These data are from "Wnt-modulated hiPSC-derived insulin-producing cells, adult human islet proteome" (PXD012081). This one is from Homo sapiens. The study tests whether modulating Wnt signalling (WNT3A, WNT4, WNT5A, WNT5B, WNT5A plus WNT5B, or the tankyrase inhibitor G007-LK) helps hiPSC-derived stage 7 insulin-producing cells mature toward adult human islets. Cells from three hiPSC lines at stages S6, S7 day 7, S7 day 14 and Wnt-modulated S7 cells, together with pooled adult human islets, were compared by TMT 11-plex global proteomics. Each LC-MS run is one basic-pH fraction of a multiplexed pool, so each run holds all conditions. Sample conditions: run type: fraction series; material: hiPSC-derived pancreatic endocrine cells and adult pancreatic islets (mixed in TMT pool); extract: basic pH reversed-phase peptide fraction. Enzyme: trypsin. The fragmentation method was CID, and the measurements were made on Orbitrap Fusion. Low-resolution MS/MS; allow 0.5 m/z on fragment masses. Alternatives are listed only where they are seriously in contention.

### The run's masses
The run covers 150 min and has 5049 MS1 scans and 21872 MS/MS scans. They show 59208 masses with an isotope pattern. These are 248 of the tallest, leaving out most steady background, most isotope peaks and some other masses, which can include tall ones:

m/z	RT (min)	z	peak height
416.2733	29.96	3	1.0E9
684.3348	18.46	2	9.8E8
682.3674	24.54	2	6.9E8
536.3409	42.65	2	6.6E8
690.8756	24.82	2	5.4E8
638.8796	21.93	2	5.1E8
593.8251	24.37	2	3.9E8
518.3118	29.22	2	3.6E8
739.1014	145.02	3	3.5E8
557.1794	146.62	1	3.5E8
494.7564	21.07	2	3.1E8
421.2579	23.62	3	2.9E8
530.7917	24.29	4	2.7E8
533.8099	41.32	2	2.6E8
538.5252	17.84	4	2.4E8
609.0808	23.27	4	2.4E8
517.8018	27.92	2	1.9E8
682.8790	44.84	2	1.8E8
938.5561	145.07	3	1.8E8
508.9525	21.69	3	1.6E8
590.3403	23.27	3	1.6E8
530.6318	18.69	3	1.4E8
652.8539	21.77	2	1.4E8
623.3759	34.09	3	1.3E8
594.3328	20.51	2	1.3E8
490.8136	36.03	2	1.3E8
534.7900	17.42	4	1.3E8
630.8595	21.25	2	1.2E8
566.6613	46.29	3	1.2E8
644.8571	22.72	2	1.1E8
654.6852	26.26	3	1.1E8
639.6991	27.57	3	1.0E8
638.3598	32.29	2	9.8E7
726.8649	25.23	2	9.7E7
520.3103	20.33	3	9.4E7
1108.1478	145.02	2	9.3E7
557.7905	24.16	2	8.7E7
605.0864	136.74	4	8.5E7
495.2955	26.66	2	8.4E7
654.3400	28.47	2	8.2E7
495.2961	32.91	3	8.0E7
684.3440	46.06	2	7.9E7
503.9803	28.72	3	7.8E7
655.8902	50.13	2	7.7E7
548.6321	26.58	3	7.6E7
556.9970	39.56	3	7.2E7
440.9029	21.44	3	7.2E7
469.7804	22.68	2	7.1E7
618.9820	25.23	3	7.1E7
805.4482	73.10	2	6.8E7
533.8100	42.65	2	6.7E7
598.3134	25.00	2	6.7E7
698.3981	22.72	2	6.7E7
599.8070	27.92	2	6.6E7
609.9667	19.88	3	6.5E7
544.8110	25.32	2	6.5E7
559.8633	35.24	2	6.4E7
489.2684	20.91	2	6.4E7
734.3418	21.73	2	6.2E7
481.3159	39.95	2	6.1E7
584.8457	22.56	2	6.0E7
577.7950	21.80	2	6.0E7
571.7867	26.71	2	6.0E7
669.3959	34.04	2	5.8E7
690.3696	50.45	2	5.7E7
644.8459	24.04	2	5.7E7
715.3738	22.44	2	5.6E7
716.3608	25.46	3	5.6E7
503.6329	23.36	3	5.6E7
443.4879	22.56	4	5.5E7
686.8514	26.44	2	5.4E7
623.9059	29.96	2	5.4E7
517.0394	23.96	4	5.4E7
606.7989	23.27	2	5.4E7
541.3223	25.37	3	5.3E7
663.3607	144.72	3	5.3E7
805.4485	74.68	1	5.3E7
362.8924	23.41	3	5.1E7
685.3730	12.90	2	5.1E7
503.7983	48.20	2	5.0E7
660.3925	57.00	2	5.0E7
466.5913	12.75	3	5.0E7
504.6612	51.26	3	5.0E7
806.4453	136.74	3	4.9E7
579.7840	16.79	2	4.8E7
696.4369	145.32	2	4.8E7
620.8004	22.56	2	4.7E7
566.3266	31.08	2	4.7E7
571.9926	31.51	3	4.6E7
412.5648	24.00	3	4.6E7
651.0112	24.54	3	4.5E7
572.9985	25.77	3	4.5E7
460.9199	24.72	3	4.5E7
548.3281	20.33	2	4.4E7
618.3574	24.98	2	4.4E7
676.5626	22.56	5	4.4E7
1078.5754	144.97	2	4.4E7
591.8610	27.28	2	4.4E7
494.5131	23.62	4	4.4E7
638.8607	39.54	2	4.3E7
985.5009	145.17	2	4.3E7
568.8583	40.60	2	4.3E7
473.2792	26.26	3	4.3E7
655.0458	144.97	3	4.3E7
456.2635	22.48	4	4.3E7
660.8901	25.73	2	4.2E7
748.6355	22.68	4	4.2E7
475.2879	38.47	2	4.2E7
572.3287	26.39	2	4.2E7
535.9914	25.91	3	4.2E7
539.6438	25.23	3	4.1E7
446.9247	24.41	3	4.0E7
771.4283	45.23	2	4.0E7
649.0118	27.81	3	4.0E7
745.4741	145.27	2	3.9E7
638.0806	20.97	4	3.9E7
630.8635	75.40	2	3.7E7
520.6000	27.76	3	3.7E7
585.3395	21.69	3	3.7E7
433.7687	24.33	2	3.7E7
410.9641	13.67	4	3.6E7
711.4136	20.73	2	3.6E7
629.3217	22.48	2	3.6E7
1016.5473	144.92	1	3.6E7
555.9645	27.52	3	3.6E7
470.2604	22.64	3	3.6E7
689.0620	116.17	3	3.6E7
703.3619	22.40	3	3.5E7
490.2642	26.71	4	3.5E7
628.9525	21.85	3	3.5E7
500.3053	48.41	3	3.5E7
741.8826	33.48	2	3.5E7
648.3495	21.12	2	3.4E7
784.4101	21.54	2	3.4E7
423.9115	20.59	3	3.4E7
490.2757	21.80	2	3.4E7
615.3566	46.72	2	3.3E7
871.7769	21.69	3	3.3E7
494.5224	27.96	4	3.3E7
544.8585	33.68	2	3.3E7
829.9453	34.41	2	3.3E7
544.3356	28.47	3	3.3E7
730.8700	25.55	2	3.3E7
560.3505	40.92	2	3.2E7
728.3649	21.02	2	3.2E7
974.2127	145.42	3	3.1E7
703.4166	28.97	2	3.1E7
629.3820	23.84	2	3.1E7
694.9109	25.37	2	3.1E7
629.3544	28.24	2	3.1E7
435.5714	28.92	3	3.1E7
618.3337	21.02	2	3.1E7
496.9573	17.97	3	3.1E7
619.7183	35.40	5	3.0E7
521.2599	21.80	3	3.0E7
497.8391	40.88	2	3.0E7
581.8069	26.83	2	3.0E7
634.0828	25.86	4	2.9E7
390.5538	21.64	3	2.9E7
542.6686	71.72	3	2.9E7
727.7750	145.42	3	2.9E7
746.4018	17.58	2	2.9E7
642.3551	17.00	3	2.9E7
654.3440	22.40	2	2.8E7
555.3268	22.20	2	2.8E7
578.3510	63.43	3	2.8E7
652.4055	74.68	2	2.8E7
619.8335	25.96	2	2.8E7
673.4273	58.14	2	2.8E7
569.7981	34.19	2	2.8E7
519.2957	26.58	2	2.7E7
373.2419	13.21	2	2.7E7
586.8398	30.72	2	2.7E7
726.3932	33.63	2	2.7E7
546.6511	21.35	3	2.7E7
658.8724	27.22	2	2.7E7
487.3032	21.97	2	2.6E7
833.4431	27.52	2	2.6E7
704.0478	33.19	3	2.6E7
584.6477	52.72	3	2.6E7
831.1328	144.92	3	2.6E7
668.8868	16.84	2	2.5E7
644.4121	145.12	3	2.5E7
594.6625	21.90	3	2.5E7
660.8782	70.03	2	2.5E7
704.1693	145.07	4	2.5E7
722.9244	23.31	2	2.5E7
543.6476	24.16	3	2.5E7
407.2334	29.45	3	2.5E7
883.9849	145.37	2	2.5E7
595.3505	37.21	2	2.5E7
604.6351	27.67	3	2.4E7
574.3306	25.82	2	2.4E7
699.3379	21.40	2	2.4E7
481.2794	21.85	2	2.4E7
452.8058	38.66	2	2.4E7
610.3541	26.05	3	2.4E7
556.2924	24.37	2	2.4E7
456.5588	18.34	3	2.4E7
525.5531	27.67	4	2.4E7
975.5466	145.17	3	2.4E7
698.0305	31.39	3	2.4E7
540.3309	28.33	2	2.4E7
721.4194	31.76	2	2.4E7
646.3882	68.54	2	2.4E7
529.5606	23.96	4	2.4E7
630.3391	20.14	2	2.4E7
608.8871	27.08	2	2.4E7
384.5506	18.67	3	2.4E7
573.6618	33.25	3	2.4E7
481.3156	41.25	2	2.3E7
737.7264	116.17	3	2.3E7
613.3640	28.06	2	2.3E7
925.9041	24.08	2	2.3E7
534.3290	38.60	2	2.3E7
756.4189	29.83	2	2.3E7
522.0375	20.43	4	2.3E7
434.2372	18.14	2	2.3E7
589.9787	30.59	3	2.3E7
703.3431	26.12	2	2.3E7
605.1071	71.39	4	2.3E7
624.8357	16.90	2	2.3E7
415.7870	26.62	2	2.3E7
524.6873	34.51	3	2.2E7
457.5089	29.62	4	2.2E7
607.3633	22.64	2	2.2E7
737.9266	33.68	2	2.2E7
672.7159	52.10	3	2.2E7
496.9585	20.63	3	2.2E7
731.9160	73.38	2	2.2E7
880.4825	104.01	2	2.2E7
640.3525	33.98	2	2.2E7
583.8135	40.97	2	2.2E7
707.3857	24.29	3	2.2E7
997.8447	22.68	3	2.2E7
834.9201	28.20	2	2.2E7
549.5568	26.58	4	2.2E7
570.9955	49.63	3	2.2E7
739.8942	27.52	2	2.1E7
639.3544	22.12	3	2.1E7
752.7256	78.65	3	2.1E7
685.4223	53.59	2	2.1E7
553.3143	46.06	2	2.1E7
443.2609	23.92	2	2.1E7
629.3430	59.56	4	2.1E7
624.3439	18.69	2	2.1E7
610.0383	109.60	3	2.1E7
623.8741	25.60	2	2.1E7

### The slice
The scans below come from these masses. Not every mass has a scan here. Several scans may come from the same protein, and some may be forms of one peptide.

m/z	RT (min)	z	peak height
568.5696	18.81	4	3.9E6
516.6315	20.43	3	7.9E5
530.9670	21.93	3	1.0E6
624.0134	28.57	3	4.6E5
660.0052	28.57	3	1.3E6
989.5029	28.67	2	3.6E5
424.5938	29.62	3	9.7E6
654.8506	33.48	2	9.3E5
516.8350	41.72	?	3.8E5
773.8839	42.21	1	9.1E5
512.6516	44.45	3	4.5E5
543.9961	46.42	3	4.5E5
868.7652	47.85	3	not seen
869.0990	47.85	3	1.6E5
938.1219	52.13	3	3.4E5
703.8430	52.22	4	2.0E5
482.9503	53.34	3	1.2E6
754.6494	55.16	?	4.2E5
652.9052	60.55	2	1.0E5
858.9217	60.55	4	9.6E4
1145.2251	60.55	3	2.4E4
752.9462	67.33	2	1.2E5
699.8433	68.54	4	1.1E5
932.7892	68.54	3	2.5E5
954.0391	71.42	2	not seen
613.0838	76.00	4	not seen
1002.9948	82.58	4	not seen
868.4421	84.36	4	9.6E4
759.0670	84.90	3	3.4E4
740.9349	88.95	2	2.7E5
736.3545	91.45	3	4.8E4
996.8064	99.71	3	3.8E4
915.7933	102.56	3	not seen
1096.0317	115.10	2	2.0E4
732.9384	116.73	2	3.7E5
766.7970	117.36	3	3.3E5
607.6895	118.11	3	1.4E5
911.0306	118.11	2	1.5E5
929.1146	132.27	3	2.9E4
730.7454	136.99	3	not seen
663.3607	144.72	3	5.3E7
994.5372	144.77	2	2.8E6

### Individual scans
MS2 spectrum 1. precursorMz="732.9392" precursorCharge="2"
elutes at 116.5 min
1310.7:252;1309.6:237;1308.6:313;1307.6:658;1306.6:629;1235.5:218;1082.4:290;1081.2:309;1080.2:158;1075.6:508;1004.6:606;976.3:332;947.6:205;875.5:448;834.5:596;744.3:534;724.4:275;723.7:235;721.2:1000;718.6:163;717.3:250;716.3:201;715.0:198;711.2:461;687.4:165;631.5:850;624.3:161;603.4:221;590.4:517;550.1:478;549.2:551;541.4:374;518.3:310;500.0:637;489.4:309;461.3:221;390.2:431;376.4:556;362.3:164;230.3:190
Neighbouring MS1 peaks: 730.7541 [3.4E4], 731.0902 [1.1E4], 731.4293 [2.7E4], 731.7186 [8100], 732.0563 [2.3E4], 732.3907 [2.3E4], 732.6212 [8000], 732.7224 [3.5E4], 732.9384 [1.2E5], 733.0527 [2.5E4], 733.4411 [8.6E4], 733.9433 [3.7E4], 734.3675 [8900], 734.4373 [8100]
Ion assignments: 376.4 = y1 +K[TMT6plex] | 489.4 = y2 +L | 590.4 = y3 +T | 721.2 = y4 +M | 834.5 = y5 +L | 947.6 = y6 +L | 1004.6 = y7 +G | 1075.6 = y8 +A | 390.2 = b1 +[TMT6plex]-C[Carbamidomethyl] | 461.3 = b2 +A | 518.3 = b3 +G | 631.5 = b4 +L | 744.3 = b5 +L | 875.5 = b6 +M | 976.3 = b7 +T | 362.3 = a1 | 603.4 = a4 | 723.7 = prec-H2O++
Candidate peptides:
#1 [TMT6plex]-C[Carbamidomethyl]AGLLMTLK[TMT6plex] (prob. 99%)
From: Argininosuccinate lyase (ASL, P04424)

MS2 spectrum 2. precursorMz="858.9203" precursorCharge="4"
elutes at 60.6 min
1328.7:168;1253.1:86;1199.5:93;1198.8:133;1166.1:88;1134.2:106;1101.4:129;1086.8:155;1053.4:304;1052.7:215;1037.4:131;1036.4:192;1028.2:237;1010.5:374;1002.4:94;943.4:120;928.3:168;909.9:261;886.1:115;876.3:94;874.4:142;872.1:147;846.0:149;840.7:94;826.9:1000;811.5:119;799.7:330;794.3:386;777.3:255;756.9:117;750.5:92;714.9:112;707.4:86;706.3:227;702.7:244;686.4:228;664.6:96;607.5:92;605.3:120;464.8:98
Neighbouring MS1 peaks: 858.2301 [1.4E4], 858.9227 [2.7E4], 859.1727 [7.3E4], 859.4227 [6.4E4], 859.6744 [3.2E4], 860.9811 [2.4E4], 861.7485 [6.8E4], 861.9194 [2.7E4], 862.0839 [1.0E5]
Ion assignments: 605.3 = y6 | 706.3 = y7 +T | 777.3 = y8 +A | 876.3 = y9 +V | 1036.4 = y10 +C[Carbamidomethyl] | 872.1 = y14++ | 1101.4 = y18++ | 1166.1 = y19++ +E | 1253.1 = y21++ +SS | 686.4 = b5 | 799.7 = b6 +I | 928.3 = b7 +E | 846.0 = b14++ | 874.4 = b15++ +G | 1053.4 = b16++ +K[TMT6plex] | 1199.5 = b18++ +YE | 1328.7 = b20++ or y12 | 707.4 = y7 iso1 | 1037.4 = y10 iso1
Candidate peptides:
#1 [TMT6plex]-SGALQIESSEESDQGK[TMT6plex]YEC[Carbamidomethyl]VATNSAGTR (prob. 99%)
From: Receptor-type tyrosine-protein phosphatase F (PTPRF, P10586)

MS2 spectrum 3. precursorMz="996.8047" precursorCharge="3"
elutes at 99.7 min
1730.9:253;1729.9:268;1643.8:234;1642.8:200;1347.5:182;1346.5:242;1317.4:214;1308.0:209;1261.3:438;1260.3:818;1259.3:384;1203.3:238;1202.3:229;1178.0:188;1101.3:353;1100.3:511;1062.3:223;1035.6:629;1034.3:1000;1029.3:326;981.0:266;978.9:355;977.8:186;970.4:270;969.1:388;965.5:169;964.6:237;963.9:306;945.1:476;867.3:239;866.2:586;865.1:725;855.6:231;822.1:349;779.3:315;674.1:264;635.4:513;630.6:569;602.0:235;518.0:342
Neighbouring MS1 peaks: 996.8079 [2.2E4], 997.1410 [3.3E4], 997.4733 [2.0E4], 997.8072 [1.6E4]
Ion assignments: 635.4 = y5 | 779.3 = y7 +GS | 1034.3 = y10 +PAS | 1202.3 = y12 +PA | 602.0 = y12++ | 1346.5 = y14 +SG | 674.1 = y14++ | 945.1 = y19++ | 1029.3 = b8 | 1100.3 = b9 +A | 1260.3 = b10 +C[Carbamidomethyl] | 1317.4 = b11 +G | 1642.8 = b14 +PDL | 822.1 = b14++ | 977.8 = b18++ | 1062.3 = b20++ +PA | 1178.0 = b23++ +SGS | 1308.0 = b25++ +PY | 969.1 = b18-H2O++ | 630.6 = b10++ or y13++ | 865.1 = y18++ or b15++ | 1259.3 = y13 or y26++ | 1101.3 = b9 iso1 | 1261.3 = b10 iso1 | 1347.5 = y14 iso1 | 1643.8 = b14 iso1
Candidate peptides:
#1 [TMT6plex]-ELGPC[Carbamidomethyl]GGEAC[Carbamidomethyl]GPDLSGPAPASGSPYLSR (prob. 90%)
From: Serine/threonine-protein kinase LMTK2 (LMTK2, Q8IWU2)

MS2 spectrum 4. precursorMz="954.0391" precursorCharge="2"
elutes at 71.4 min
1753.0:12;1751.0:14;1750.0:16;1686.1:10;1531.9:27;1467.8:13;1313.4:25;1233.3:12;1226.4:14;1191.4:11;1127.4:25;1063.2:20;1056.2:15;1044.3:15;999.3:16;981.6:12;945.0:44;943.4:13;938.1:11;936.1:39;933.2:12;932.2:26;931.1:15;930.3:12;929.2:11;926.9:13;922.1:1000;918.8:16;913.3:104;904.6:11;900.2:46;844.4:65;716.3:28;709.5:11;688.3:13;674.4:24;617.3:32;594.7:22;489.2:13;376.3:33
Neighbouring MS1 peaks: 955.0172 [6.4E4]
Ion assignments: 376.3 = y1 +K[TMT6plex] | 674.4 = y4 +NAI | 844.4 = y6 +GI | 617.3 = b4 | 716.3 = b5 +V | 1531.9 = b13 | 945.0 = prec-H2O++
Candidate peptides:
#1 [TMT6plex]-NSGEVM[Oxidation]TVGINAIK[TMT6plex] (prob. 90%)
From: Protein SDA1 homolog (SDAD1, Q9NVU7)

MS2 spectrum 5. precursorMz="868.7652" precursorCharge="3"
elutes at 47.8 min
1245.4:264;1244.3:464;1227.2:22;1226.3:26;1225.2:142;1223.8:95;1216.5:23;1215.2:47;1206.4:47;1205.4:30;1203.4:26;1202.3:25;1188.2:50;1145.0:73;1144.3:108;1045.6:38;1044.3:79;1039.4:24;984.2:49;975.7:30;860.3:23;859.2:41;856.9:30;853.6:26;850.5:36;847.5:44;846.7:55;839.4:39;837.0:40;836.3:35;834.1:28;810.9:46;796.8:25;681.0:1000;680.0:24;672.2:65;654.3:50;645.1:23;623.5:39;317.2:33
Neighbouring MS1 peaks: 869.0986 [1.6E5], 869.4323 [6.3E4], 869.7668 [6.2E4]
Ion assignments: 654.3 = y6 | 984.2 = y10 | 1244.3 = y12 +PY | 680.0 = y13++ +D | 1039.4 = y17++ | 1144.3 = y19++ +PL | 681.0 = b8++ | 810.9 = b10++ +PY | 839.4 = b11++ +G
Candidate peptides:
#1 [TMT6plex]-SPLNSC[Carbamidomethyl]K[TMT6plex]DPYGGSEGTFSSR (prob. 90%)
From: MARVEL domain-containing protein 2 (MARVELD2, Q8N4S9)

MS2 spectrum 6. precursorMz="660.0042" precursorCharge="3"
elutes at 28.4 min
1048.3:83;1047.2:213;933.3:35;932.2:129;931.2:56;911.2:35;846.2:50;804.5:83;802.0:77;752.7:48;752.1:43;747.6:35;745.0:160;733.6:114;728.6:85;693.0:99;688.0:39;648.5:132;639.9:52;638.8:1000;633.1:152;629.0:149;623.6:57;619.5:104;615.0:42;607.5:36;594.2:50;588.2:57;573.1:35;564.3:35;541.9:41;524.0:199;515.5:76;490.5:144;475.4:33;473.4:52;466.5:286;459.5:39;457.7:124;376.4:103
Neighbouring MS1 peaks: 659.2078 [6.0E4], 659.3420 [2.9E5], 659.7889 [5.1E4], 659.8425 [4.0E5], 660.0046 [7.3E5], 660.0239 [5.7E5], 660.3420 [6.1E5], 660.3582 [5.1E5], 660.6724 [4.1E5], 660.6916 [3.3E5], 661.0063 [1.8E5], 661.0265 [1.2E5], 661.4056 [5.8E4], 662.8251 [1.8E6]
Ion assignments: 376.4 = y1 +K[TMT6plex] | 490.5 = y2 +N | 619.5 = y3 +E | 747.6 = y4 +Q | 466.5 = y6++ +PS | 524.0 = y7++ +D | 623.6 = y9++ +AQ | 733.6 = b4 | 804.5 = b5 +A | 573.1 = b8++ +QDP | 745.0 = b11++ +SQE | 802.0 = b12++ +N | 473.4 = y2-NH3 | 607.5 = b9-H2O++
Candidate peptides:
#1 [TMT6plex]-TESWAQDPSQENK[TMT6plex] (prob. 99%)
From: Bile salt-activated lipase (CEL, P19835)

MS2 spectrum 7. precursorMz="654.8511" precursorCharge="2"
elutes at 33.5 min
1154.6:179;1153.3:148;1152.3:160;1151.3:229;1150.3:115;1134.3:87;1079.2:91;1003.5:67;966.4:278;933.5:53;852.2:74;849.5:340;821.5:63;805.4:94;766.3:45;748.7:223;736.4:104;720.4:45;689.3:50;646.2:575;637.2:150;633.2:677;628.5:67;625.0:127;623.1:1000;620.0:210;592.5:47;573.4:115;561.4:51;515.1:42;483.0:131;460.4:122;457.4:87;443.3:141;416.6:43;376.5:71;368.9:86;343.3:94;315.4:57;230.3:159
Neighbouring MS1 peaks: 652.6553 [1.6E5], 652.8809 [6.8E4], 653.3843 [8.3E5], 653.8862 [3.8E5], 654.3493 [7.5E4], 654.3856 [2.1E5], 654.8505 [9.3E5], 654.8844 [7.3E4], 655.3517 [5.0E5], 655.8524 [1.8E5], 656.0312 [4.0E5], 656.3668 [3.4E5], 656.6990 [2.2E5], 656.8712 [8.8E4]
Ion assignments: 460.4 = y4 | 561.4 = y5 +T | 689.3 = y6 +Q | 966.4 = y8 +NY | 343.3 = b1 +[TMT6plex]-L | 457.4 = b2 +N | 748.7 = b4 +YQ | 849.5 = b5 +T | 1003.5 = b7 +PG | 443.3 = y4-NH3 | 315.4 = a1 | 592.5 = a3 | 720.4 = a4 | 821.5 = a5 | 646.2 = prec-H2O++
Candidate peptides:
#1 [TMT6plex]-LNYQTPGMR (prob. 99%)
From: Receptor-type tyrosine-protein phosphatase F (PTPRF, P10586)

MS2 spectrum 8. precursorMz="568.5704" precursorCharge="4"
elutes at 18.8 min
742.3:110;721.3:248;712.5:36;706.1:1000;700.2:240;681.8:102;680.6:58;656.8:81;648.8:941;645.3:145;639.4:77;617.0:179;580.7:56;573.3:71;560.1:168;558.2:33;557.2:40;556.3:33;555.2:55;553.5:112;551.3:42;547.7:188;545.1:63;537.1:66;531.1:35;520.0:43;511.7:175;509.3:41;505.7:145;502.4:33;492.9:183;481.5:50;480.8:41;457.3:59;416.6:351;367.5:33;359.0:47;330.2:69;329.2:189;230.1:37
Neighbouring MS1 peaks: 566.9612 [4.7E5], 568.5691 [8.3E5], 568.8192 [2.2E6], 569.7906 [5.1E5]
Ion assignments: 329.2 = y3 +PGR | 555.2 = y5 +PE | 656.8 = y11++ | 721.3 = y12++ +E | 416.6 = b3++ +[TMT6plex]-K[TMT6plex]ED | 509.3 = b5++ +EG | 645.3 = b8++ +AAE | 680.6 = b9++ +A | 648.8 = b12+++ +K[TMT6plex]PE
Candidate peptides:
#1 [TMT6plex]-K[TMT6plex]EDEGAAEAK[TMT6plex]PEPGR (prob. 99%)
From: Serine/threonine-protein kinase WNK2 (WNK2, Q9Y3S1)

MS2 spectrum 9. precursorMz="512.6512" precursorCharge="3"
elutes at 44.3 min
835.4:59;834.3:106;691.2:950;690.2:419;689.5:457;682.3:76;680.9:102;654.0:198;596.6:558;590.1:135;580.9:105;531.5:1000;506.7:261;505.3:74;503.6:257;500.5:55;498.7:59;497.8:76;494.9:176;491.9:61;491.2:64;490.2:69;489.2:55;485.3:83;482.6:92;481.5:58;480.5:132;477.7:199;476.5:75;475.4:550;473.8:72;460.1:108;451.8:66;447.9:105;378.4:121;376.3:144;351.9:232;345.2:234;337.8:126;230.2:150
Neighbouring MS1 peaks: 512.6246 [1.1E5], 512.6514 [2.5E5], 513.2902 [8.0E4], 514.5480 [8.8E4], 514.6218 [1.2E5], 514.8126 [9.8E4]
Ion assignments: 376.3 = y1 +K[TMT6plex] | 475.4 = y2 +V | 834.3 = y5 +PFD | 596.6 = y6++ +K[TMT6plex] | 345.2 = b1 +[TMT6plex]-D | 351.9 = b2++ +K[TMT6plex] | 473.8 = b4++ +PF | 531.5 = b5++ +D | 580.9 = b6++ +V | 506.7 = prec-H2O+++ | 476.5 = y2 iso1 | 835.4 = y5 iso1
Candidate peptides:
#1 [TMT6plex]-DK[TMT6plex]PFDVK[TMT6plex] (prob. 98%)
From: Semaphorin-4D (SEMA4D, Q92854)

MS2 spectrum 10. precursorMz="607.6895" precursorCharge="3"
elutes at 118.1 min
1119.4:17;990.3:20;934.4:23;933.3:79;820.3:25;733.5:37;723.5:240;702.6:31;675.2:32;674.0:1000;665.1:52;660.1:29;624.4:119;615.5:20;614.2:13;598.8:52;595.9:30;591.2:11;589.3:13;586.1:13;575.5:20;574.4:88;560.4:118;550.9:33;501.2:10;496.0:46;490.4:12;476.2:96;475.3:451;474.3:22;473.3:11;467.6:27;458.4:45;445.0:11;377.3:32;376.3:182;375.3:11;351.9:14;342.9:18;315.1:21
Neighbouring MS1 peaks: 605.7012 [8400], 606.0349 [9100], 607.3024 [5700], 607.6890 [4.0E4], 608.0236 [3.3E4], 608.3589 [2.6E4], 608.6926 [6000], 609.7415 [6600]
Ion assignments: 376.3 = y1 +K[TMT6plex] | 475.3 = y2 +V | 574.4 = y3 +V | 702.6 = y4 +Q | 733.5 = b4 | 820.3 = b5 +S | 933.3 = b6 +L | 496.0 = b7++ +G | 560.4 = b8++ +E | 624.4 = b9++ +Q | 674.0 = b10++ +V | 615.5 = b9-H2O++ | 476.2 = y2 iso1 | 575.5 = y3 iso1 | 934.4 = b6 iso1
Candidate peptides:
#1 [TMT6plex]-FLDQSLGEQVVK[TMT6plex] (prob. 99%)
From: Small subunit processome component 20 homolog (UTP20, O75691)

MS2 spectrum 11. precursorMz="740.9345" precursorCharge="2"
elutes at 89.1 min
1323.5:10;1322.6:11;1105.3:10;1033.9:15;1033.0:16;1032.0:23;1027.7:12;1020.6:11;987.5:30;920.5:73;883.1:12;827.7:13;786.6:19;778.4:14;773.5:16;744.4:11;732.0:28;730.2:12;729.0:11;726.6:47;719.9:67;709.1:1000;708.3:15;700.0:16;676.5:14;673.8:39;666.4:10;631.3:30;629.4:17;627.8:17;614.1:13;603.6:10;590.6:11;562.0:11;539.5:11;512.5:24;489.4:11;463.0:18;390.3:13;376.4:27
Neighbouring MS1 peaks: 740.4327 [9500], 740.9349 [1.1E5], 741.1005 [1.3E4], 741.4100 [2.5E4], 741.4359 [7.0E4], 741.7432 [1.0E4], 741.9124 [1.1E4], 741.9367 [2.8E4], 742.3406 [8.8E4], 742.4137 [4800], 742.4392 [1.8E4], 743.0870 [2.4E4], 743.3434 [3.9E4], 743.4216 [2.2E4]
Ion assignments: 376.4 = y1 +K[TMT6plex] | 631.3 = b4 | 726.6 = b5-H2O | 732.0 = prec-H2O++
Candidate peptides:
#1 [TMT6plex]-C[Carbamidomethyl]AGLLM[Oxidation]TLK[TMT6plex] (prob. 90%)
From: Argininosuccinate lyase (ASL, P04424)

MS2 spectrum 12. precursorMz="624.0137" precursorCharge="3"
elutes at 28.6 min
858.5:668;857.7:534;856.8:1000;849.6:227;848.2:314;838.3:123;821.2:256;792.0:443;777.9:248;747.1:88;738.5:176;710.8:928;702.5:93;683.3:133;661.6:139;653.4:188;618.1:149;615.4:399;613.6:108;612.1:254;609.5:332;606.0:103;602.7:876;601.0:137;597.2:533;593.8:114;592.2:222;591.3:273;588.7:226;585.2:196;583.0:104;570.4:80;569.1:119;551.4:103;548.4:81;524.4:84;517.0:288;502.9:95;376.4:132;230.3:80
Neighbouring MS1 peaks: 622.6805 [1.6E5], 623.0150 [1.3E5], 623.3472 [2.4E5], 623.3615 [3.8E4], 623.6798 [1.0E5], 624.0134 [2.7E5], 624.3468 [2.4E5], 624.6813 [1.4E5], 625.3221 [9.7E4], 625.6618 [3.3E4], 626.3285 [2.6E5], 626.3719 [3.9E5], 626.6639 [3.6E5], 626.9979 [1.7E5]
Ion assignments: 838.3 = y6 | 777.9 = y10++ | 517.0 = b5++ | 597.2 = b6++ +C[Carbamidomethyl] | 653.4 = b7++ +L | 710.8 = b8++ +N | 792.0 = b9++ +Y | 848.2 = b10++ +I | 618.1 = prec-H2O+++
Candidate peptides:
#1 [TMT6plex]-SK[TMT6plex]QTEC[Carbamidomethyl]LNYIR (prob. 99%)
From: Semaphorin-4D (SEMA4D, Q92854)

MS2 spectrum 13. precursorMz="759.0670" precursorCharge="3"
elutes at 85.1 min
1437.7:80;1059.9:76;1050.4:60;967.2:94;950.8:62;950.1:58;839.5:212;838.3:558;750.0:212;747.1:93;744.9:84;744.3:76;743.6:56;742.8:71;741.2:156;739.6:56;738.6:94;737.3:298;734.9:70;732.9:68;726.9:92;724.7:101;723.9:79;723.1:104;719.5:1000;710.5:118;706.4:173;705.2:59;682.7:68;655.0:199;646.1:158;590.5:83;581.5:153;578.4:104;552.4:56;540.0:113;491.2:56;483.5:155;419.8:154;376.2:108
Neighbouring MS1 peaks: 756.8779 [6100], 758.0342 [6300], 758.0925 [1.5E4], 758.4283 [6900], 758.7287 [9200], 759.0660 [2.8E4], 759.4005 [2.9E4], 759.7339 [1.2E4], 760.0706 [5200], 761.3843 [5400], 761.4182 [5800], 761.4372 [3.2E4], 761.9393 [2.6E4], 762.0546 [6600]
Ion assignments: 376.2 = y1 +K[TMT6plex] | 491.2 = y2 +D | 578.4 = y3 +S | 741.2 = y4 +Y | 838.3 = y5 +P | 419.8 = y5++ | 737.3 = b5 | 483.5 = b7++ +ID | 540.0 = b8++ +L | 655.0 = b10++ +TE | 1437.7 = b11 +E | 719.5 = b11++ | 950.8 = b15++ | 581.5 = b9-H2O++ | 646.1 = b10-H2O++ | 710.5 = b11-H2O++ | 590.5 = b9++ or y8-H2O++ | 967.2 = y15++ or y6
Candidate peptides:
#1 [TMT6plex]-LHAEGIDLTEEPYSDK[TMT6plex] (prob. 99%)
From: SAM and SH3 domain-containing protein 1 (SASH1, O94885)

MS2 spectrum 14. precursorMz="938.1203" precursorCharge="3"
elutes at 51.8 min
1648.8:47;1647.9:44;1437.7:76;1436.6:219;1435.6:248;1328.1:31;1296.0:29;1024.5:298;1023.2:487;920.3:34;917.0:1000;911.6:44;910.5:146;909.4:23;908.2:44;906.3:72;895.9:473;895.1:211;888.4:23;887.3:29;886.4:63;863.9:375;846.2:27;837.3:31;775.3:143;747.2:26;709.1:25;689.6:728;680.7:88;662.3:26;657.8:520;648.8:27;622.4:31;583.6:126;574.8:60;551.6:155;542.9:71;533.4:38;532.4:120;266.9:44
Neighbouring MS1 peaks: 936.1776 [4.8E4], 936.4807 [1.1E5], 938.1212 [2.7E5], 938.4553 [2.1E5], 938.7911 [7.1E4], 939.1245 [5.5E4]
Ion assignments: 532.4 = y2 +K[TMT6plex]R | 266.9 = y2++ | 583.6 = y7++ | 689.6 = y9++ +PD | 747.2 = y10++ +D | 895.9 = y13++ +PLS | 622.4 = b4 | 837.3 = b6 +SQ | 1023.2 = b8 +AD | 1435.6 = b12 | 1647.9 = b14 +PD | 886.4 = y13-H2O++ | 1436.6 = b12 iso1 | 1648.8 = b14 iso1
Candidate peptides:
#1 [TMT6plex]-SFSASQADPLSDPDQM[Oxidation]NEDK[TMT6plex]R (prob. 99%)
From: Pro-glucagon (GCG, P01275)

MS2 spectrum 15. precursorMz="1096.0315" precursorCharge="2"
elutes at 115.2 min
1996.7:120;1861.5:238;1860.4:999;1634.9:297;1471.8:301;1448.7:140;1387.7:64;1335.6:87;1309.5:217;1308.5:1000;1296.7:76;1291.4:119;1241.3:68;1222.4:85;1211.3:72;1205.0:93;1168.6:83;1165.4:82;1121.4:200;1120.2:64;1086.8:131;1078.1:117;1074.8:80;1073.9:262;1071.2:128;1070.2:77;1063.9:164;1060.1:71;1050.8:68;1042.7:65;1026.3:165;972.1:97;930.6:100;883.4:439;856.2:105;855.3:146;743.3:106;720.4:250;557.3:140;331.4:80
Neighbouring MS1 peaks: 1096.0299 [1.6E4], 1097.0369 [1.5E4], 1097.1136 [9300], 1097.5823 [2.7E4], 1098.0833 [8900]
Ion assignments: 743.3 = y5 | 1026.3 = y8 +GLI | 1308.5 = y11 +PNA | 1471.8 = y12 +Y | 1634.9 = y13 +Y | 1860.4 = y15 +PE | 331.4 = b1 +[TMT6plex]-T | 557.3 = b3 +PE | 720.4 = b4 +Y | 883.4 = b5 +Y | 1165.4 = b8 +PNA | 1222.4 = b9 +G | 1335.6 = b10 +L | 1448.7 = b11 +I | 1291.4 = y11-NH3 | 855.3 = a5 | 1086.8 = prec-H2O++ | 1309.5 = y11 iso1 | 1861.5 = y15 iso1
Candidate peptides:
#1 [TMT6plex]-TPEYYPNAGLIMNYC[Carbamidomethyl]R (prob. 99%)
From: Apolipoprotein(a) (LPA, P08519)

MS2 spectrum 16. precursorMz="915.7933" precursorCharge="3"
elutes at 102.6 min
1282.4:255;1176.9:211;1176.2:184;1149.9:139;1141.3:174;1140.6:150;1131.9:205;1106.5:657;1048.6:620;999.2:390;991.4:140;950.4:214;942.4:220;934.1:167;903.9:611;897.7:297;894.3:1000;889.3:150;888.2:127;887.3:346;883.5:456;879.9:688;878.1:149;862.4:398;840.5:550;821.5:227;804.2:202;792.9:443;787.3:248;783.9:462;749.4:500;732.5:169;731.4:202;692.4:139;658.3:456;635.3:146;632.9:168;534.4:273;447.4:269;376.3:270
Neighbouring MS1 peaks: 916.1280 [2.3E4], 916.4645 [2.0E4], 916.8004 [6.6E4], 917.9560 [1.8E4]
Ion assignments: 376.3 = y1 +K[TMT6plex] | 447.4 = y2 +A | 534.4 = y3 +S | 635.3 = y4 +T | 749.4 = y5 +N | 862.4 = y6 +I | 991.4 = y7 +E | 1048.6 = y8 +G | 658.3 = b4 | 821.5 = b5 +Y | 950.4 = b6 +E | 1282.4 = b9 +C[Carbamidomethyl]TA | 692.4 = b10++ +T | 792.9 = b12++ +NS | 878.1 = b14++ +LG | 942.4 = b15++ +E | 999.2 = b16++ +I | 1106.5 = b18++ +NT | 1149.9 = b19++ +S | 731.4 = y5-H2O | 783.9 = b12-H2O++ | 840.5 = b13-H2O++ | 1141.3 = b19-H2O++
Candidate peptides:
#1 [TMT6plex]-DEAIYEC[Carbamidomethyl]TATNSLGEINTSAK[TMT6plex] (prob. 99%)
From: Receptor-type tyrosine-protein phosphatase F (PTPRF, P10586)

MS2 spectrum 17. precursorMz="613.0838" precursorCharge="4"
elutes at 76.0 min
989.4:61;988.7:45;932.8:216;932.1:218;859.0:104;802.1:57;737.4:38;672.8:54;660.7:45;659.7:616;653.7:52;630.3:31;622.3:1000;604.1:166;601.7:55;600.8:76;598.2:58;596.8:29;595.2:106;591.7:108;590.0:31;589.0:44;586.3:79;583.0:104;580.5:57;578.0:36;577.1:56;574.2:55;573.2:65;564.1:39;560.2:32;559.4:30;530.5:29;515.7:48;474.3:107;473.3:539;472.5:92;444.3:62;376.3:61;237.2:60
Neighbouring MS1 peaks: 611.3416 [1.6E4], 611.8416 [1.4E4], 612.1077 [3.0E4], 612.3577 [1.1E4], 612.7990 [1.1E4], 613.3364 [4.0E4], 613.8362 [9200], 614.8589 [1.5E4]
Ion assignments: 376.3 = y1 +K[TMT6plex] | 473.3 = y2 +P | 237.2 = y2++ | 586.3 = y3 +L | 515.7 = b5++ | 573.2 = b6++ +D | 672.8 = b8++ +AQ | 737.4 = b9++ +E | 802.1 = b10++ +E | 859.0 = b11++ +N | 932.8 = b12++ +F | 474.3 = y2 iso1
Candidate peptides:
#1 [TMT6plex]-DNDK[TMT6plex]VDAQEENFLPK[TMT6plex] (prob. 99%)
From: Extracellular sulfatase Sulf-2 (SULF2, Q8IWU5)

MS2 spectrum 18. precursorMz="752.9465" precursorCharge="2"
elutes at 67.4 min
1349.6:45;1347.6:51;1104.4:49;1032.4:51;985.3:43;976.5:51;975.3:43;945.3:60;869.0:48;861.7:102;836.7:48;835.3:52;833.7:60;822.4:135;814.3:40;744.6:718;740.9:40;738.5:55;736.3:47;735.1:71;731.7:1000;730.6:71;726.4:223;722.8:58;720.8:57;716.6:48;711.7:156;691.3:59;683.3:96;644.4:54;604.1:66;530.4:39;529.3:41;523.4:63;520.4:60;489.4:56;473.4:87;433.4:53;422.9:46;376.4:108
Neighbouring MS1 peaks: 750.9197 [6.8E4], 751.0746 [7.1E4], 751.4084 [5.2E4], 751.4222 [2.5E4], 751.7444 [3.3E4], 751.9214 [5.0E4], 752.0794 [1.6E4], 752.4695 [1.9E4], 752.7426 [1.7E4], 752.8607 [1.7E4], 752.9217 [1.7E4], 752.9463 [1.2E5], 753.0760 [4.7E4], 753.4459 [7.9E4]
Ion assignments: 376.4 = y1 +K[TMT6plex] | 473.4 = y2 +P | 691.3 = y4 +MS | 976.5 = y7 +ATL | 529.3 = b3 +[TMT6plex]-AVE | 814.3 = b6 +ATL | 945.3 = b7 +M | 1032.4 = b8 +S | 683.3 = b5-H2O
Candidate peptides:
#1 [TMT6plex]-AVEATLMSPK[TMT6plex] (prob. 99%)
From: Teneurin-3 (TENM3, Q9P273)

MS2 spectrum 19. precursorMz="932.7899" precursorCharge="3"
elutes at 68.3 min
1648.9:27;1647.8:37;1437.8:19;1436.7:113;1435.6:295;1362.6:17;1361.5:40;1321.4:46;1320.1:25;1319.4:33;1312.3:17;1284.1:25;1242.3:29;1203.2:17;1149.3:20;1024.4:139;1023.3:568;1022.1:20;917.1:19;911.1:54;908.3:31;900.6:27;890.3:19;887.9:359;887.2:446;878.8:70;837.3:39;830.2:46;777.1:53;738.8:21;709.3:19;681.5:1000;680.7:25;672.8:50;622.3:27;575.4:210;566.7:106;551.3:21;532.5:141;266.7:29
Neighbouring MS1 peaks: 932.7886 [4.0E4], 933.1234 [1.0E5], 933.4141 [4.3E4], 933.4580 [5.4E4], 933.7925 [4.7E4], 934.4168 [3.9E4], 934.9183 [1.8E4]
Against scan 14, this peptide measures about 15.99 Da lighter. Shared peaks include scan 14's b4, b6, b8, b12, b14, y2 and y2++. Moved by the same mass, divided by the ion's charge: scan 14's y7++ to 575.4, y9++ to 681.5, y10++ to 738.8.
Ion assignments: 532.5 = y2 +K[TMT6plex]R | 266.7 = y2++ | 575.4 = y7++ | 1361.5 = y9 +PD | 681.5 = y9++ | 738.8 = y10++ +D | 887.2 = y13++ +PLS | 551.3 = b3 +[TMT6plex]-SFS | 622.3 = b4 +A | 709.3 = b5 +S | 837.3 = b6 +Q | 908.3 = b7 +A | 1023.3 = b8 +D | 1435.6 = b12 | 1647.8 = b14 +PD | 1024.4 = b8 iso1 | 1362.6 = y9 iso1 | 1436.7 = b12 iso1 | 1648.9 = b14 iso1
Candidate peptides:
#1 [TMT6plex]-SFSASQADPLSDPDQMNEDK[TMT6plex]R (prob. 99%)
From: Pro-glucagon (GCG, P01275)

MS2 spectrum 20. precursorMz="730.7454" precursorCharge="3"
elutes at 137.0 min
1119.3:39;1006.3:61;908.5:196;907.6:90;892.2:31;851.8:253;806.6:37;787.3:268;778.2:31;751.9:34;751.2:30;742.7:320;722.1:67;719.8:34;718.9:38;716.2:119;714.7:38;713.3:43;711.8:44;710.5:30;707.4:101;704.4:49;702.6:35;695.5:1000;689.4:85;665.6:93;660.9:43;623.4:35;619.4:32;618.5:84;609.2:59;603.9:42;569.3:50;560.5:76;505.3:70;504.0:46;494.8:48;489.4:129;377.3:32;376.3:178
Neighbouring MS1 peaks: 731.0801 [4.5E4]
Ion assignments: 376.3 = y1 +K[TMT6plex] | 489.4 = y2 +L | 618.5 = y3 +E | 689.4 = y4 +A | 377.3 = b1 +[TMT6plex]-F | 505.3 = b2 +Q | 665.6 = b9++ | 716.2 = b10++ +T | 787.3 = b12++ +AA | 851.8 = b13++ +E | 742.7 = b11-H2O++ | 707.4 = b10-H2O++ or b10-NH3++ | 907.6 = y14++ or b6-H2O | 619.4 = y3 iso1
Candidate peptides:
#1 [TMT6plex]-FQPPPEYQLTAAELK[TMT6plex] (prob. 90%)
From: BEN domain-containing protein 3 (BEND3, Q5T5X7)

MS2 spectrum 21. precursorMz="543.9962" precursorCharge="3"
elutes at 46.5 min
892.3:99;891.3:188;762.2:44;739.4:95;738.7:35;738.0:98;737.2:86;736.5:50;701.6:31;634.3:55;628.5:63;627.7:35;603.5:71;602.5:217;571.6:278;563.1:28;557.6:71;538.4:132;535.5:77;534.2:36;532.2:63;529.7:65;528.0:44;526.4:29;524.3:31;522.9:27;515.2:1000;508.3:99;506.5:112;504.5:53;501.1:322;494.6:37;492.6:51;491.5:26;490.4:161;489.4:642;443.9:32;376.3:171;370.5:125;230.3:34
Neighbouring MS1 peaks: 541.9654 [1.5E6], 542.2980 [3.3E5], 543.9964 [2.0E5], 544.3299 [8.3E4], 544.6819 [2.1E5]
Ion assignments: 376.3 = y1 +K[TMT6plex] | 489.4 = y2 +I | 602.5 = y3 +I | 739.4 = y4 +H | 370.5 = y4++ | 634.3 = b3 +[TMT6plex]-YLQ | 891.3 = b5 +QE | 515.2 = b6++ +H | 571.6 = b7++ +I | 506.5 = b2 or b6-NH3++ | 538.4 = prec-H2O+++ | 490.4 = y2 iso1 | 603.5 = y3 iso1 | 892.3 = b5 iso1
Candidate peptides:
#1 [TMT6plex]-YLQQEHIIK[TMT6plex] (prob. 99%)
From: Coiled-coil domain-containing protein 186 (CCDC186, Q7Z3E2)

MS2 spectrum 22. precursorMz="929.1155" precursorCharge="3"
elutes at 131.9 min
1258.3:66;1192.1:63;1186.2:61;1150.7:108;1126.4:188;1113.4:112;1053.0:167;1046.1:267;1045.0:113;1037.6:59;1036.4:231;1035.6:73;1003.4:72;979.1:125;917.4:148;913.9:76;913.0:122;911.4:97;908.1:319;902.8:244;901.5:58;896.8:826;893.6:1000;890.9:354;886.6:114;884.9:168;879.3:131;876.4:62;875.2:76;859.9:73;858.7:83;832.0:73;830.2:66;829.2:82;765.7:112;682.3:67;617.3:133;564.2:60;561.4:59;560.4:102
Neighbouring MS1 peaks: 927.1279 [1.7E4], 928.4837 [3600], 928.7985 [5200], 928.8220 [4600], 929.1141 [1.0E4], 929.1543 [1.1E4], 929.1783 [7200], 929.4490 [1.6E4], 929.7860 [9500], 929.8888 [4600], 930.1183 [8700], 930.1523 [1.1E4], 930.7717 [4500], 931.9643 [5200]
Ion assignments: no ion series assigned
Candidate peptides: no peptide assigned

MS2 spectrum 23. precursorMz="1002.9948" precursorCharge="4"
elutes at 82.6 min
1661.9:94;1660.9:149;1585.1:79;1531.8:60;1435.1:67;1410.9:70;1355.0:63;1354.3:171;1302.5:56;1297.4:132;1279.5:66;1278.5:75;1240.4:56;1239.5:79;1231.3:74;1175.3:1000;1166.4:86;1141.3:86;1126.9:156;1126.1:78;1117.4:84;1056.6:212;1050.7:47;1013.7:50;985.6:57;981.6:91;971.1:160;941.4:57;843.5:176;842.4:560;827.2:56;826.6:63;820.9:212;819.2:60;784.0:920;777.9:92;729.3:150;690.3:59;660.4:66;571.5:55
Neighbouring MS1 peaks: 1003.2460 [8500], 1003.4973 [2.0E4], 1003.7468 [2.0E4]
Ion assignments: 660.4 = y6 | 1141.3 = y10 | 571.5 = y10++ | 1278.5 = y11 +H | 941.4 = y14++ +MK[TMT6plex]D | 1013.7 = y16++ +GS | 1126.9 = y18++ +PE | 1175.3 = y19++ +P | 784.0 = y19+++ | 1239.5 = y20++ +E | 1297.4 = y21++ +D | 1354.3 = y22++ +N | 1410.9 = y23++ +L | 1056.6 = y26+++ +PSY | 729.3 = b4 | 842.4 = b5 +I | 1302.5 = b9 | 1531.8 = b11 +ND | 1660.9 = b12 +E | 777.9 = y19-H2O+++ | 820.9 = y20-H2O+++ | 1117.4 = b25+++ or y18-H2O++ | 1166.4 = y19-H2O++ or y19-NH3++ | 843.5 = b5 iso1 | 1279.5 = y11 iso1 | 1661.9 = b12 iso1
Candidate peptides:
#1 [TMT6plex]-NQQEIPSYLNDEPPEGSMK[TMT6plex]DHPQQQPGMLSR (prob. 90%)
From: Transmembrane protein 263 (TMEM263, Q8WUH6)

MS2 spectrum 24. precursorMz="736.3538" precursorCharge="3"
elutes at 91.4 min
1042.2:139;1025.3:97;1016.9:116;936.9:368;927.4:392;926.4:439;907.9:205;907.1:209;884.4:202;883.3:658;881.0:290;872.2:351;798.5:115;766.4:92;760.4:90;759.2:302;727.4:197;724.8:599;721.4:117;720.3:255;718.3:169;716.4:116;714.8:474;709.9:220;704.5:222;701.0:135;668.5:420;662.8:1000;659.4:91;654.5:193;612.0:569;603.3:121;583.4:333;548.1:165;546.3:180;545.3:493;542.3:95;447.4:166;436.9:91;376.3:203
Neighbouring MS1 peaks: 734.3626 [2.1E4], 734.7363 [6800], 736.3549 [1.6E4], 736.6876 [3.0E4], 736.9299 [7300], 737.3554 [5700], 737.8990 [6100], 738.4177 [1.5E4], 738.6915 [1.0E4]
Against scan 15, the neutral mass is about 15.99 Da heavier. Shared peaks include scan 15's b4 and b5. Moved by the same mass: that scan's y5 to 759.2, y8 to 1042.2.
Ion assignments: 612.0 = y4 | 759.2 = y5 +M[Oxidation] | 872.2 = y6 +I | 1042.2 = y8 +GL | 662.8 = y11++ +PNA | 720.3 = b4 | 883.3 = b5 +Y | 583.4 = b8++ +PNA | 668.5 = b10++ +GL | 724.8 = b11++ +I | 798.5 = b12++ +M[Oxidation] | 936.9 = b14++ +NY | 1016.9 = b15++ +C[Carbamidomethyl] | 659.4 = b10-H2O++ | 721.4 = b4 iso1 | 760.4 = y5 iso1 | 884.4 = b5 iso1
Candidate peptides:
#1 [TMT6plex]-TPEYYPNAGLIM[Oxidation]NYC[Carbamidomethyl]R (prob. 90%)
From: Apolipoprotein(a) (LPA, P08519)

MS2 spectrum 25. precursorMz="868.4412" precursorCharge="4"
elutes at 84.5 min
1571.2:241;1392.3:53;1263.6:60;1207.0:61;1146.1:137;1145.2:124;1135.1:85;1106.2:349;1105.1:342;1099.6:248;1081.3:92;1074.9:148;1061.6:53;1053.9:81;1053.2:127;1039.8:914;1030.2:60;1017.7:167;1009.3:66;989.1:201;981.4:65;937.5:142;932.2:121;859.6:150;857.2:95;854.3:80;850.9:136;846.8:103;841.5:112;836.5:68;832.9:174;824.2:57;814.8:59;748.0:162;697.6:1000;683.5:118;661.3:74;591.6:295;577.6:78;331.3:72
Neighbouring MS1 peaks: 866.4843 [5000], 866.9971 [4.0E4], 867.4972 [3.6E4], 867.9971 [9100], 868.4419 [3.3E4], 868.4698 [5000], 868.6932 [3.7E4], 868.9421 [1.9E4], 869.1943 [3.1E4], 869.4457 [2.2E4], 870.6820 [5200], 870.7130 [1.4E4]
Ion assignments: 331.3 = y2 +RR | 683.5 = y11++ | 832.9 = y14++ +GLE | 1039.8 = y18++ | 937.5 = y22+++ | 661.3 = b4 | 591.6 = b6++ +YK[TMT6plex] | 697.6 = b8++ +PD | 1053.9 = b15++ | 1135.1 = b16++ +Y | 1207.0 = b18++ +SG | 1263.6 = b19++ +I | 1392.3 = b21++ +QE | 1571.2 = b24++ +LED | 1099.6 = b25+++ +R | 748.0 = b9++ or y12++ | 989.1 = y17++ or b14++
Candidate peptides:
#1 [TMT6plex]-SQSEYK[TMT6plex]PDTPQSGLEYSGIQELEDRR (prob. 99%)
From: Serine/threonine-protein kinase N2 (PKN2, Q16513)

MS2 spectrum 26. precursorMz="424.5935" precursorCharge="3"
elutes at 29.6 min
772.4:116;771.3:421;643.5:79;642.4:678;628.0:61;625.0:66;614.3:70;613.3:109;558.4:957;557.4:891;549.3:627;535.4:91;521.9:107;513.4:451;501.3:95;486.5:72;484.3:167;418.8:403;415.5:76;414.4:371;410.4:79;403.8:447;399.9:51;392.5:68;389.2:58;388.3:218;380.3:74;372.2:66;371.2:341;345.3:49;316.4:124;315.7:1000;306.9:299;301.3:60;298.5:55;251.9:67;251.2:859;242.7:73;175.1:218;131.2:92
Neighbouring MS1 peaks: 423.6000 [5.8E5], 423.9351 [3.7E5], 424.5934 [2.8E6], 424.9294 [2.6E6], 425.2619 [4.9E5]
Ion assignments: 175.1 = y1 +R | 388.3 = y3 +GR | 501.3 = y4 +L | 251.2 = y4++ | 315.7 = y5++ +E | 380.3 = y6++ +E | 486.5 = y8++ +IV | 301.3 = b1 +[TMT6plex]-A | 414.4 = b2 +I | 513.4 = b3 +V | 642.4 = b4 +E | 771.3 = b5 +E | 549.3 = b8++ +LGR | 484.3 = y4-NH3 | 613.3 = y5-NH3 | 306.9 = y5-H2O++ | 371.2 = y3-NH3 or y6-H2O++ | 418.8 = prec-H2O+++ | 389.2 = y3 iso1 | 415.5 = b2 iso1 | 643.5 = b4 iso1 | 772.4 = b5 iso1
Candidate peptides:
#1 [TMT6plex]-AIVEELGRR (prob. 99%)
From: Pro-glucagon (GCG, P01275)

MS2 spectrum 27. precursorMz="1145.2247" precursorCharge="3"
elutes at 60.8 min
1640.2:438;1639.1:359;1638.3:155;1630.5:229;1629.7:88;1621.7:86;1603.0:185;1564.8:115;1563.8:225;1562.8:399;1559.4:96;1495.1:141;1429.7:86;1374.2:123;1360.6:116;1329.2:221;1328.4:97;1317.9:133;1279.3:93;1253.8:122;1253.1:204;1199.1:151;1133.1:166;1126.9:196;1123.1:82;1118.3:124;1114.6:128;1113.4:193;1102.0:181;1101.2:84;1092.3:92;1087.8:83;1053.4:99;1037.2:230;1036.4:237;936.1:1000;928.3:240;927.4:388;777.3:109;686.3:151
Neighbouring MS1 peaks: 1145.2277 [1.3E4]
Ion assignments: 777.3 = y8 | 1036.4 = y10 +C[Carbamidomethyl]V | 1328.4 = y12 +YE | 936.1 = y15++ +QGK[TMT6plex] | 1102.0 = y18++ +ESD | 1253.1 = y21++ +SSE | 1317.9 = y22++ +E | 1374.2 = y23++ +I | 1495.1 = y25++ +LQ | 686.3 = b5 | 1360.6 = b11 | 1562.8 = b13 +SD | 1053.4 = b16++ +QGK[TMT6plex] | 1199.1 = b18++ +YE | 1279.3 = b19++ +C[Carbamidomethyl] | 1629.7 = b27++ | 927.4 = y15-H2O++ or y15-NH3++ | 1563.8 = b13 iso1
Candidate peptides:
#1 [TMT6plex]-SGALQIESSEESDQGK[TMT6plex]YEC[Carbamidomethyl]VATNSAGTR via the M+1 peak (prob. 90%)
From: Receptor-type tyrosine-protein phosphatase F (PTPRF, P10586)

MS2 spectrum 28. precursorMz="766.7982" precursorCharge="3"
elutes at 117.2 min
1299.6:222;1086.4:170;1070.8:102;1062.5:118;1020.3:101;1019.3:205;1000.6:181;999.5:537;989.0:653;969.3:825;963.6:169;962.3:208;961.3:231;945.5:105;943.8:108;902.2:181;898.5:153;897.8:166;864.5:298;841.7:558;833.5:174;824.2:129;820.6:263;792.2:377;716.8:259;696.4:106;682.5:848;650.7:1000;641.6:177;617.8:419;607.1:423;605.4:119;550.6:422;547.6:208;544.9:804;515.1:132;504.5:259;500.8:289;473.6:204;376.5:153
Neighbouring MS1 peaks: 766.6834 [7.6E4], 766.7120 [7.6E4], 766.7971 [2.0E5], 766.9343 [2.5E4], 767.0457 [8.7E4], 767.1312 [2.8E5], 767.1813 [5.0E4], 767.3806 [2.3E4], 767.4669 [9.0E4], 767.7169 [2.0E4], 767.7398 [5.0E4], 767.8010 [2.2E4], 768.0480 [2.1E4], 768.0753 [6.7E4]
Ion assignments: 376.5 = y1 +K[TMT6plex] | 504.5 = y2 +Q | 999.5 = y6 | 515.1 = b8++ | 550.6 = b9++ +A | 607.1 = b10++ +L | 1299.6 = b11 +S | 650.7 = b11++ | 792.2 = b13++ +PW | 841.7 = b14++ +V | 641.6 = b11-H2O++ | 1000.6 = y6 iso1
Candidate peptides:
#1 [TMT6plex]-RAISQSGVALSPWVIQK[TMT6plex] (prob. 99%)
From: Bile salt-activated lipase (CEL, P19835)

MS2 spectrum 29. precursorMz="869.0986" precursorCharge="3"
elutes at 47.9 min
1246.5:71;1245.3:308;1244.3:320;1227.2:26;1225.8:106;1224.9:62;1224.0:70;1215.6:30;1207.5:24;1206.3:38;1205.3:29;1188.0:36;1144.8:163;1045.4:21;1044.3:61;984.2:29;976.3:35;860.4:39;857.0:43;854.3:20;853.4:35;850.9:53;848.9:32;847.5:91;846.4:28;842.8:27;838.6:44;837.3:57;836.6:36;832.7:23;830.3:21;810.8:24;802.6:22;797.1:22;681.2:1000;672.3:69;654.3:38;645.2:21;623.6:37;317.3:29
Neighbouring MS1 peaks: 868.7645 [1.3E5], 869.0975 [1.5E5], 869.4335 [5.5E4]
Ion assignments: 654.3 = y6 | 984.2 = y10 | 1244.3 = y12 +PY | 1144.8 = y19++ | 681.2 = b8++ | 810.8 = b10++ +PY | 1215.6 = b19++ | 1245.3 = y12 iso1
Candidate peptides:
#1 [TMT6plex]-SPLNSC[Carbamidomethyl]K[TMT6plex]DPYGGSEGTFSSR via the M+1 peak (prob. 85%)
From: MARVEL domain-containing protein 2 (MARVELD2, Q8N4S9)

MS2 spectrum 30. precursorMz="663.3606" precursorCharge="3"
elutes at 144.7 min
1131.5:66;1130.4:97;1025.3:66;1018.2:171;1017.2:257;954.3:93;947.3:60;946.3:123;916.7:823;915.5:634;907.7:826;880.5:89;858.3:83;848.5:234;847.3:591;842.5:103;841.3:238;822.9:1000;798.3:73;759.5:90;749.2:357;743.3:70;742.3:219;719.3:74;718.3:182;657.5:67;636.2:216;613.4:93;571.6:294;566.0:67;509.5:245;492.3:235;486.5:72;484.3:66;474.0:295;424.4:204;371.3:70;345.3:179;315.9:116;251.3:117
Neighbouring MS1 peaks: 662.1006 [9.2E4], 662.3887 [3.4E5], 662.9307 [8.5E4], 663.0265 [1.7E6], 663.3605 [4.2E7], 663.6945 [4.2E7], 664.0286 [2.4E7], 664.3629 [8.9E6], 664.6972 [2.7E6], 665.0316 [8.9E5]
Compared with scan 26, the neutral mass is about 716.30 Da heavier. Shared peaks include that scan's y4++, y5++ and y8++. Shifted by that mass, divided by the ion's charge: scan 26's b1 to 1017.2 (b7 here), b2 to 1130.4 (b8 here), b8++ to 907.7 (b14++ here).
Ion assignments: 251.3 = y4++ | 315.9 = y5++ +E | 759.5 = y6 +E | 858.3 = y7 +V | 486.5 = y8++ +I | 571.6 = y10++ +VA | 636.2 = y11++ +E | 749.2 = y13++ +PE | 822.9 = y14++ +F | 345.3 = b1 +[TMT6plex]-D | 492.3 = b2 +F | 718.3 = b4 +PE | 847.3 = b5 +E | 946.3 = b6 +V | 1017.2 = b7 +A | 509.5 = b7++ | 1130.4 = b8 +I | 566.0 = b8++ | 907.7 = b14++ | 484.3 = y4-NH3 | 613.4 = y5-NH3 | 742.3 = y6-NH3 | 841.3 = y7-NH3 | 954.3 = y8-NH3 | 1025.3 = y9-NH3 | 424.4 = y11+++ or b5++ | 657.5 = prec-H2O+++ | 719.3 = b4 iso1 | 743.3 = y6-NH3 iso1 | 947.3 = b6 iso1 | 1018.2 = b7 iso1 | 1131.5 = b8 iso1
Candidate peptides:
#1 [TMT6plex]-DFPEEVAIVEELGRR (prob. 99%)
From: Pro-glucagon (GCG, P01275)

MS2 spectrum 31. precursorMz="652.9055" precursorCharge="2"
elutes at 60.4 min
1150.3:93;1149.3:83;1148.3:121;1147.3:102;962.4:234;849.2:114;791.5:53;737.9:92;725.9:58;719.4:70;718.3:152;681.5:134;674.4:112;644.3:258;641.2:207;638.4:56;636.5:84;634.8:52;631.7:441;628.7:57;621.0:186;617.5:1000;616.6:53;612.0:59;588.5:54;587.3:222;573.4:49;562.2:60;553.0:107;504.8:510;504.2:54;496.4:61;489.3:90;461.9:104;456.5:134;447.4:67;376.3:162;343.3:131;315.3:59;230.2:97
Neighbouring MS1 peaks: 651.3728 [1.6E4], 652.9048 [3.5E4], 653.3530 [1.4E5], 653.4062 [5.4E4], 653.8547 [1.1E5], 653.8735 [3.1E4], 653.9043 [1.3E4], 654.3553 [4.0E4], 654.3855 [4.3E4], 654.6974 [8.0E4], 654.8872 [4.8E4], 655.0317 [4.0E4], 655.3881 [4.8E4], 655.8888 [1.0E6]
Ion assignments: 376.3 = y1 +K[TMT6plex] | 447.4 = y2 +A | 631.7 = y4 +PS | 718.3 = y5 +S | 849.2 = y6 +M | 962.4 = y7 +L | 343.3 = b1 +[TMT6plex]-I | 456.5 = b2 +L | 587.3 = b3 +M | 674.4 = b4 +S | 315.3 = a1 | 719.4 = y5 iso1
Candidate peptides:
#1 [TMT6plex]-ILMSPSAK[TMT6plex] (prob. 99%)
From: Inositol polyphosphate-5-phosphatase A (INPP5A, Q14642)

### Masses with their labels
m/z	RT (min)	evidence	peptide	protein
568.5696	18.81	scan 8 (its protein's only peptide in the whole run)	[TMT6plex]-K[TMT6plex]EDEGAAEAK[TMT6plex]PEPGR	WNK2 (rests on one peptide)
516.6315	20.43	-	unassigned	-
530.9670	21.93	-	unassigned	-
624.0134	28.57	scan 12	[TMT6plex]-SK[TMT6plex]QTEC[Carbamidomethyl]LNYIR	SEMA4D
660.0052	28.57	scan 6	[TMT6plex]-TESWAQDPSQENK[TMT6plex]	CEL
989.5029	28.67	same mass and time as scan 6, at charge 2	[TMT6plex]-TESWAQDPSQENK[TMT6plex]	CEL
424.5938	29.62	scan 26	[TMT6plex]-AIVEELGRR	GCG
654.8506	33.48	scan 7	[TMT6plex]-LNYQTPGMR	PTPRF
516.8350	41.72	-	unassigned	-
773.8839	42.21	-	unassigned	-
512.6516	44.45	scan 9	[TMT6plex]-DK[TMT6plex]PFDVK[TMT6plex]	SEMA4D
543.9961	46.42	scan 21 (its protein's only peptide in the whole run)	[TMT6plex]-YLQQEHIIK[TMT6plex]	CCDC186 (rests on one peptide)
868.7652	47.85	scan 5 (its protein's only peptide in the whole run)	[TMT6plex]-SPLNSC[Carbamidomethyl]K[TMT6plex]DPYGGSEGTFSSR	MARVELD2 (rests on one peptide)
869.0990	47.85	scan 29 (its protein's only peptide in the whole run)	[TMT6plex]-SPLNSC[Carbamidomethyl]K[TMT6plex]DPYGGSEGTFSSR via the M+1 peak	MARVELD2 (rests on one peptide)
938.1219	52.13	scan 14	[TMT6plex]-SFSASQADPLSDPDQM[Oxidation]NEDK[TMT6plex]R	GCG
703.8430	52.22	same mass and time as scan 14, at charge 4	[TMT6plex]-SFSASQADPLSDPDQM[Oxidation]NEDK[TMT6plex]R	GCG
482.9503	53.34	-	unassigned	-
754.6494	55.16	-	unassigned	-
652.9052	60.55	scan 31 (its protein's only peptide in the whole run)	[TMT6plex]-ILMSPSAK[TMT6plex]	INPP5A (rests on one peptide)
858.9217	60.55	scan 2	[TMT6plex]-SGALQIESSEESDQGK[TMT6plex]YEC[Carbamidomethyl]VATNSAGTR	PTPRF
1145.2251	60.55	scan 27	[TMT6plex]-SGALQIESSEESDQGK[TMT6plex]YEC[Carbamidomethyl]VATNSAGTR via the M+1 peak	PTPRF
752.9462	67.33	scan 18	[TMT6plex]-AVEATLMSPK[TMT6plex]	TENM3
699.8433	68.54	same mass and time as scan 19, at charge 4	[TMT6plex]-SFSASQADPLSDPDQMNEDK[TMT6plex]R	GCG
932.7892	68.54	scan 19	[TMT6plex]-SFSASQADPLSDPDQMNEDK[TMT6plex]R	GCG
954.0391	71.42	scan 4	[TMT6plex]-NSGEVM[Oxidation]TVGINAIK[TMT6plex]	SDAD1
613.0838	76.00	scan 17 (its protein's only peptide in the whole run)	[TMT6plex]-DNDK[TMT6plex]VDAQEENFLPK[TMT6plex]	SULF2 (rests on one peptide)
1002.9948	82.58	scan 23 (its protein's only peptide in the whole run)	[TMT6plex]-NQQEIPSYLNDEPPEGSMK[TMT6plex]DHPQQQPGMLSR	TMEM263 (rests on one peptide)
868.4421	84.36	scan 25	[TMT6plex]-SQSEYK[TMT6plex]PDTPQSGLEYSGIQELEDRR	PKN2
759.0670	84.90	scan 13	[TMT6plex]-LHAEGIDLTEEPYSDK[TMT6plex]	SASH1
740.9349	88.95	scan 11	[TMT6plex]-C[Carbamidomethyl]AGLLM[Oxidation]TLK[TMT6plex]	ASL
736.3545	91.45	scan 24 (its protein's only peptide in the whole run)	[TMT6plex]-TPEYYPNAGLIM[Oxidation]NYC[Carbamidomethyl]R	LPA (rests on one peptide)
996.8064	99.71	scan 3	[TMT6plex]-ELGPC[Carbamidomethyl]GGEAC[Carbamidomethyl]GPDLSGPAPASGSPYLSR	LMTK2
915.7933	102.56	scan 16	[TMT6plex]-DEAIYEC[Carbamidomethyl]TATNSLGEINTSAK[TMT6plex]	PTPRF
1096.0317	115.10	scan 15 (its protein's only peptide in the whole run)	[TMT6plex]-TPEYYPNAGLIMNYC[Carbamidomethyl]R	LPA (rests on one peptide)
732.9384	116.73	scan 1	[TMT6plex]-C[Carbamidomethyl]AGLLMTLK[TMT6plex]	ASL
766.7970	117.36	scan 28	[TMT6plex]-RAISQSGVALSPWVIQK[TMT6plex]	CEL
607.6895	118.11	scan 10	[TMT6plex]-FLDQSLGEQVVK[TMT6plex]	UTP20
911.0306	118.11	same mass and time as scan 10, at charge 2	[TMT6plex]-FLDQSLGEQVVK[TMT6plex]	UTP20
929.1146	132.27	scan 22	unassigned	-
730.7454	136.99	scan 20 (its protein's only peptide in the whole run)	[TMT6plex]-FQPPPEYQLTAAELK[TMT6plex]	BEND3 (rests on one peptide)
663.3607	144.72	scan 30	[TMT6plex]-DFPEEVAIVEELGRR	GCG
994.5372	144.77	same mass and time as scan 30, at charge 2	[TMT6plex]-DFPEEVAIVEELGRR	GCG

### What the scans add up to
- Scans 2, 7, 16 and 27: 3 peptides of Receptor-type tyrosine-protein phosphatase F (PTPRF, P10586). These scans cover residues 101-121, 189-216 and 1319-1327 of its 1907 residues.
- Scans 6 and 28: 2 peptides of Bile salt-activated lipase (CEL, P19835). These scans cover residues 235-251 and 388-400 of its 753 residues.
- Scans 9 and 12: 2 peptides of Semaphorin-4D (SEMA4D, Q92854). These scans cover residues 103-113 and 843-849 of its 862 residues.
- Scans 14, 19, 26 and 30: 3 peptides of Pro-glucagon (GCG, P01275). These scans cover residues 32-52 and 131-145 of its 180 residues.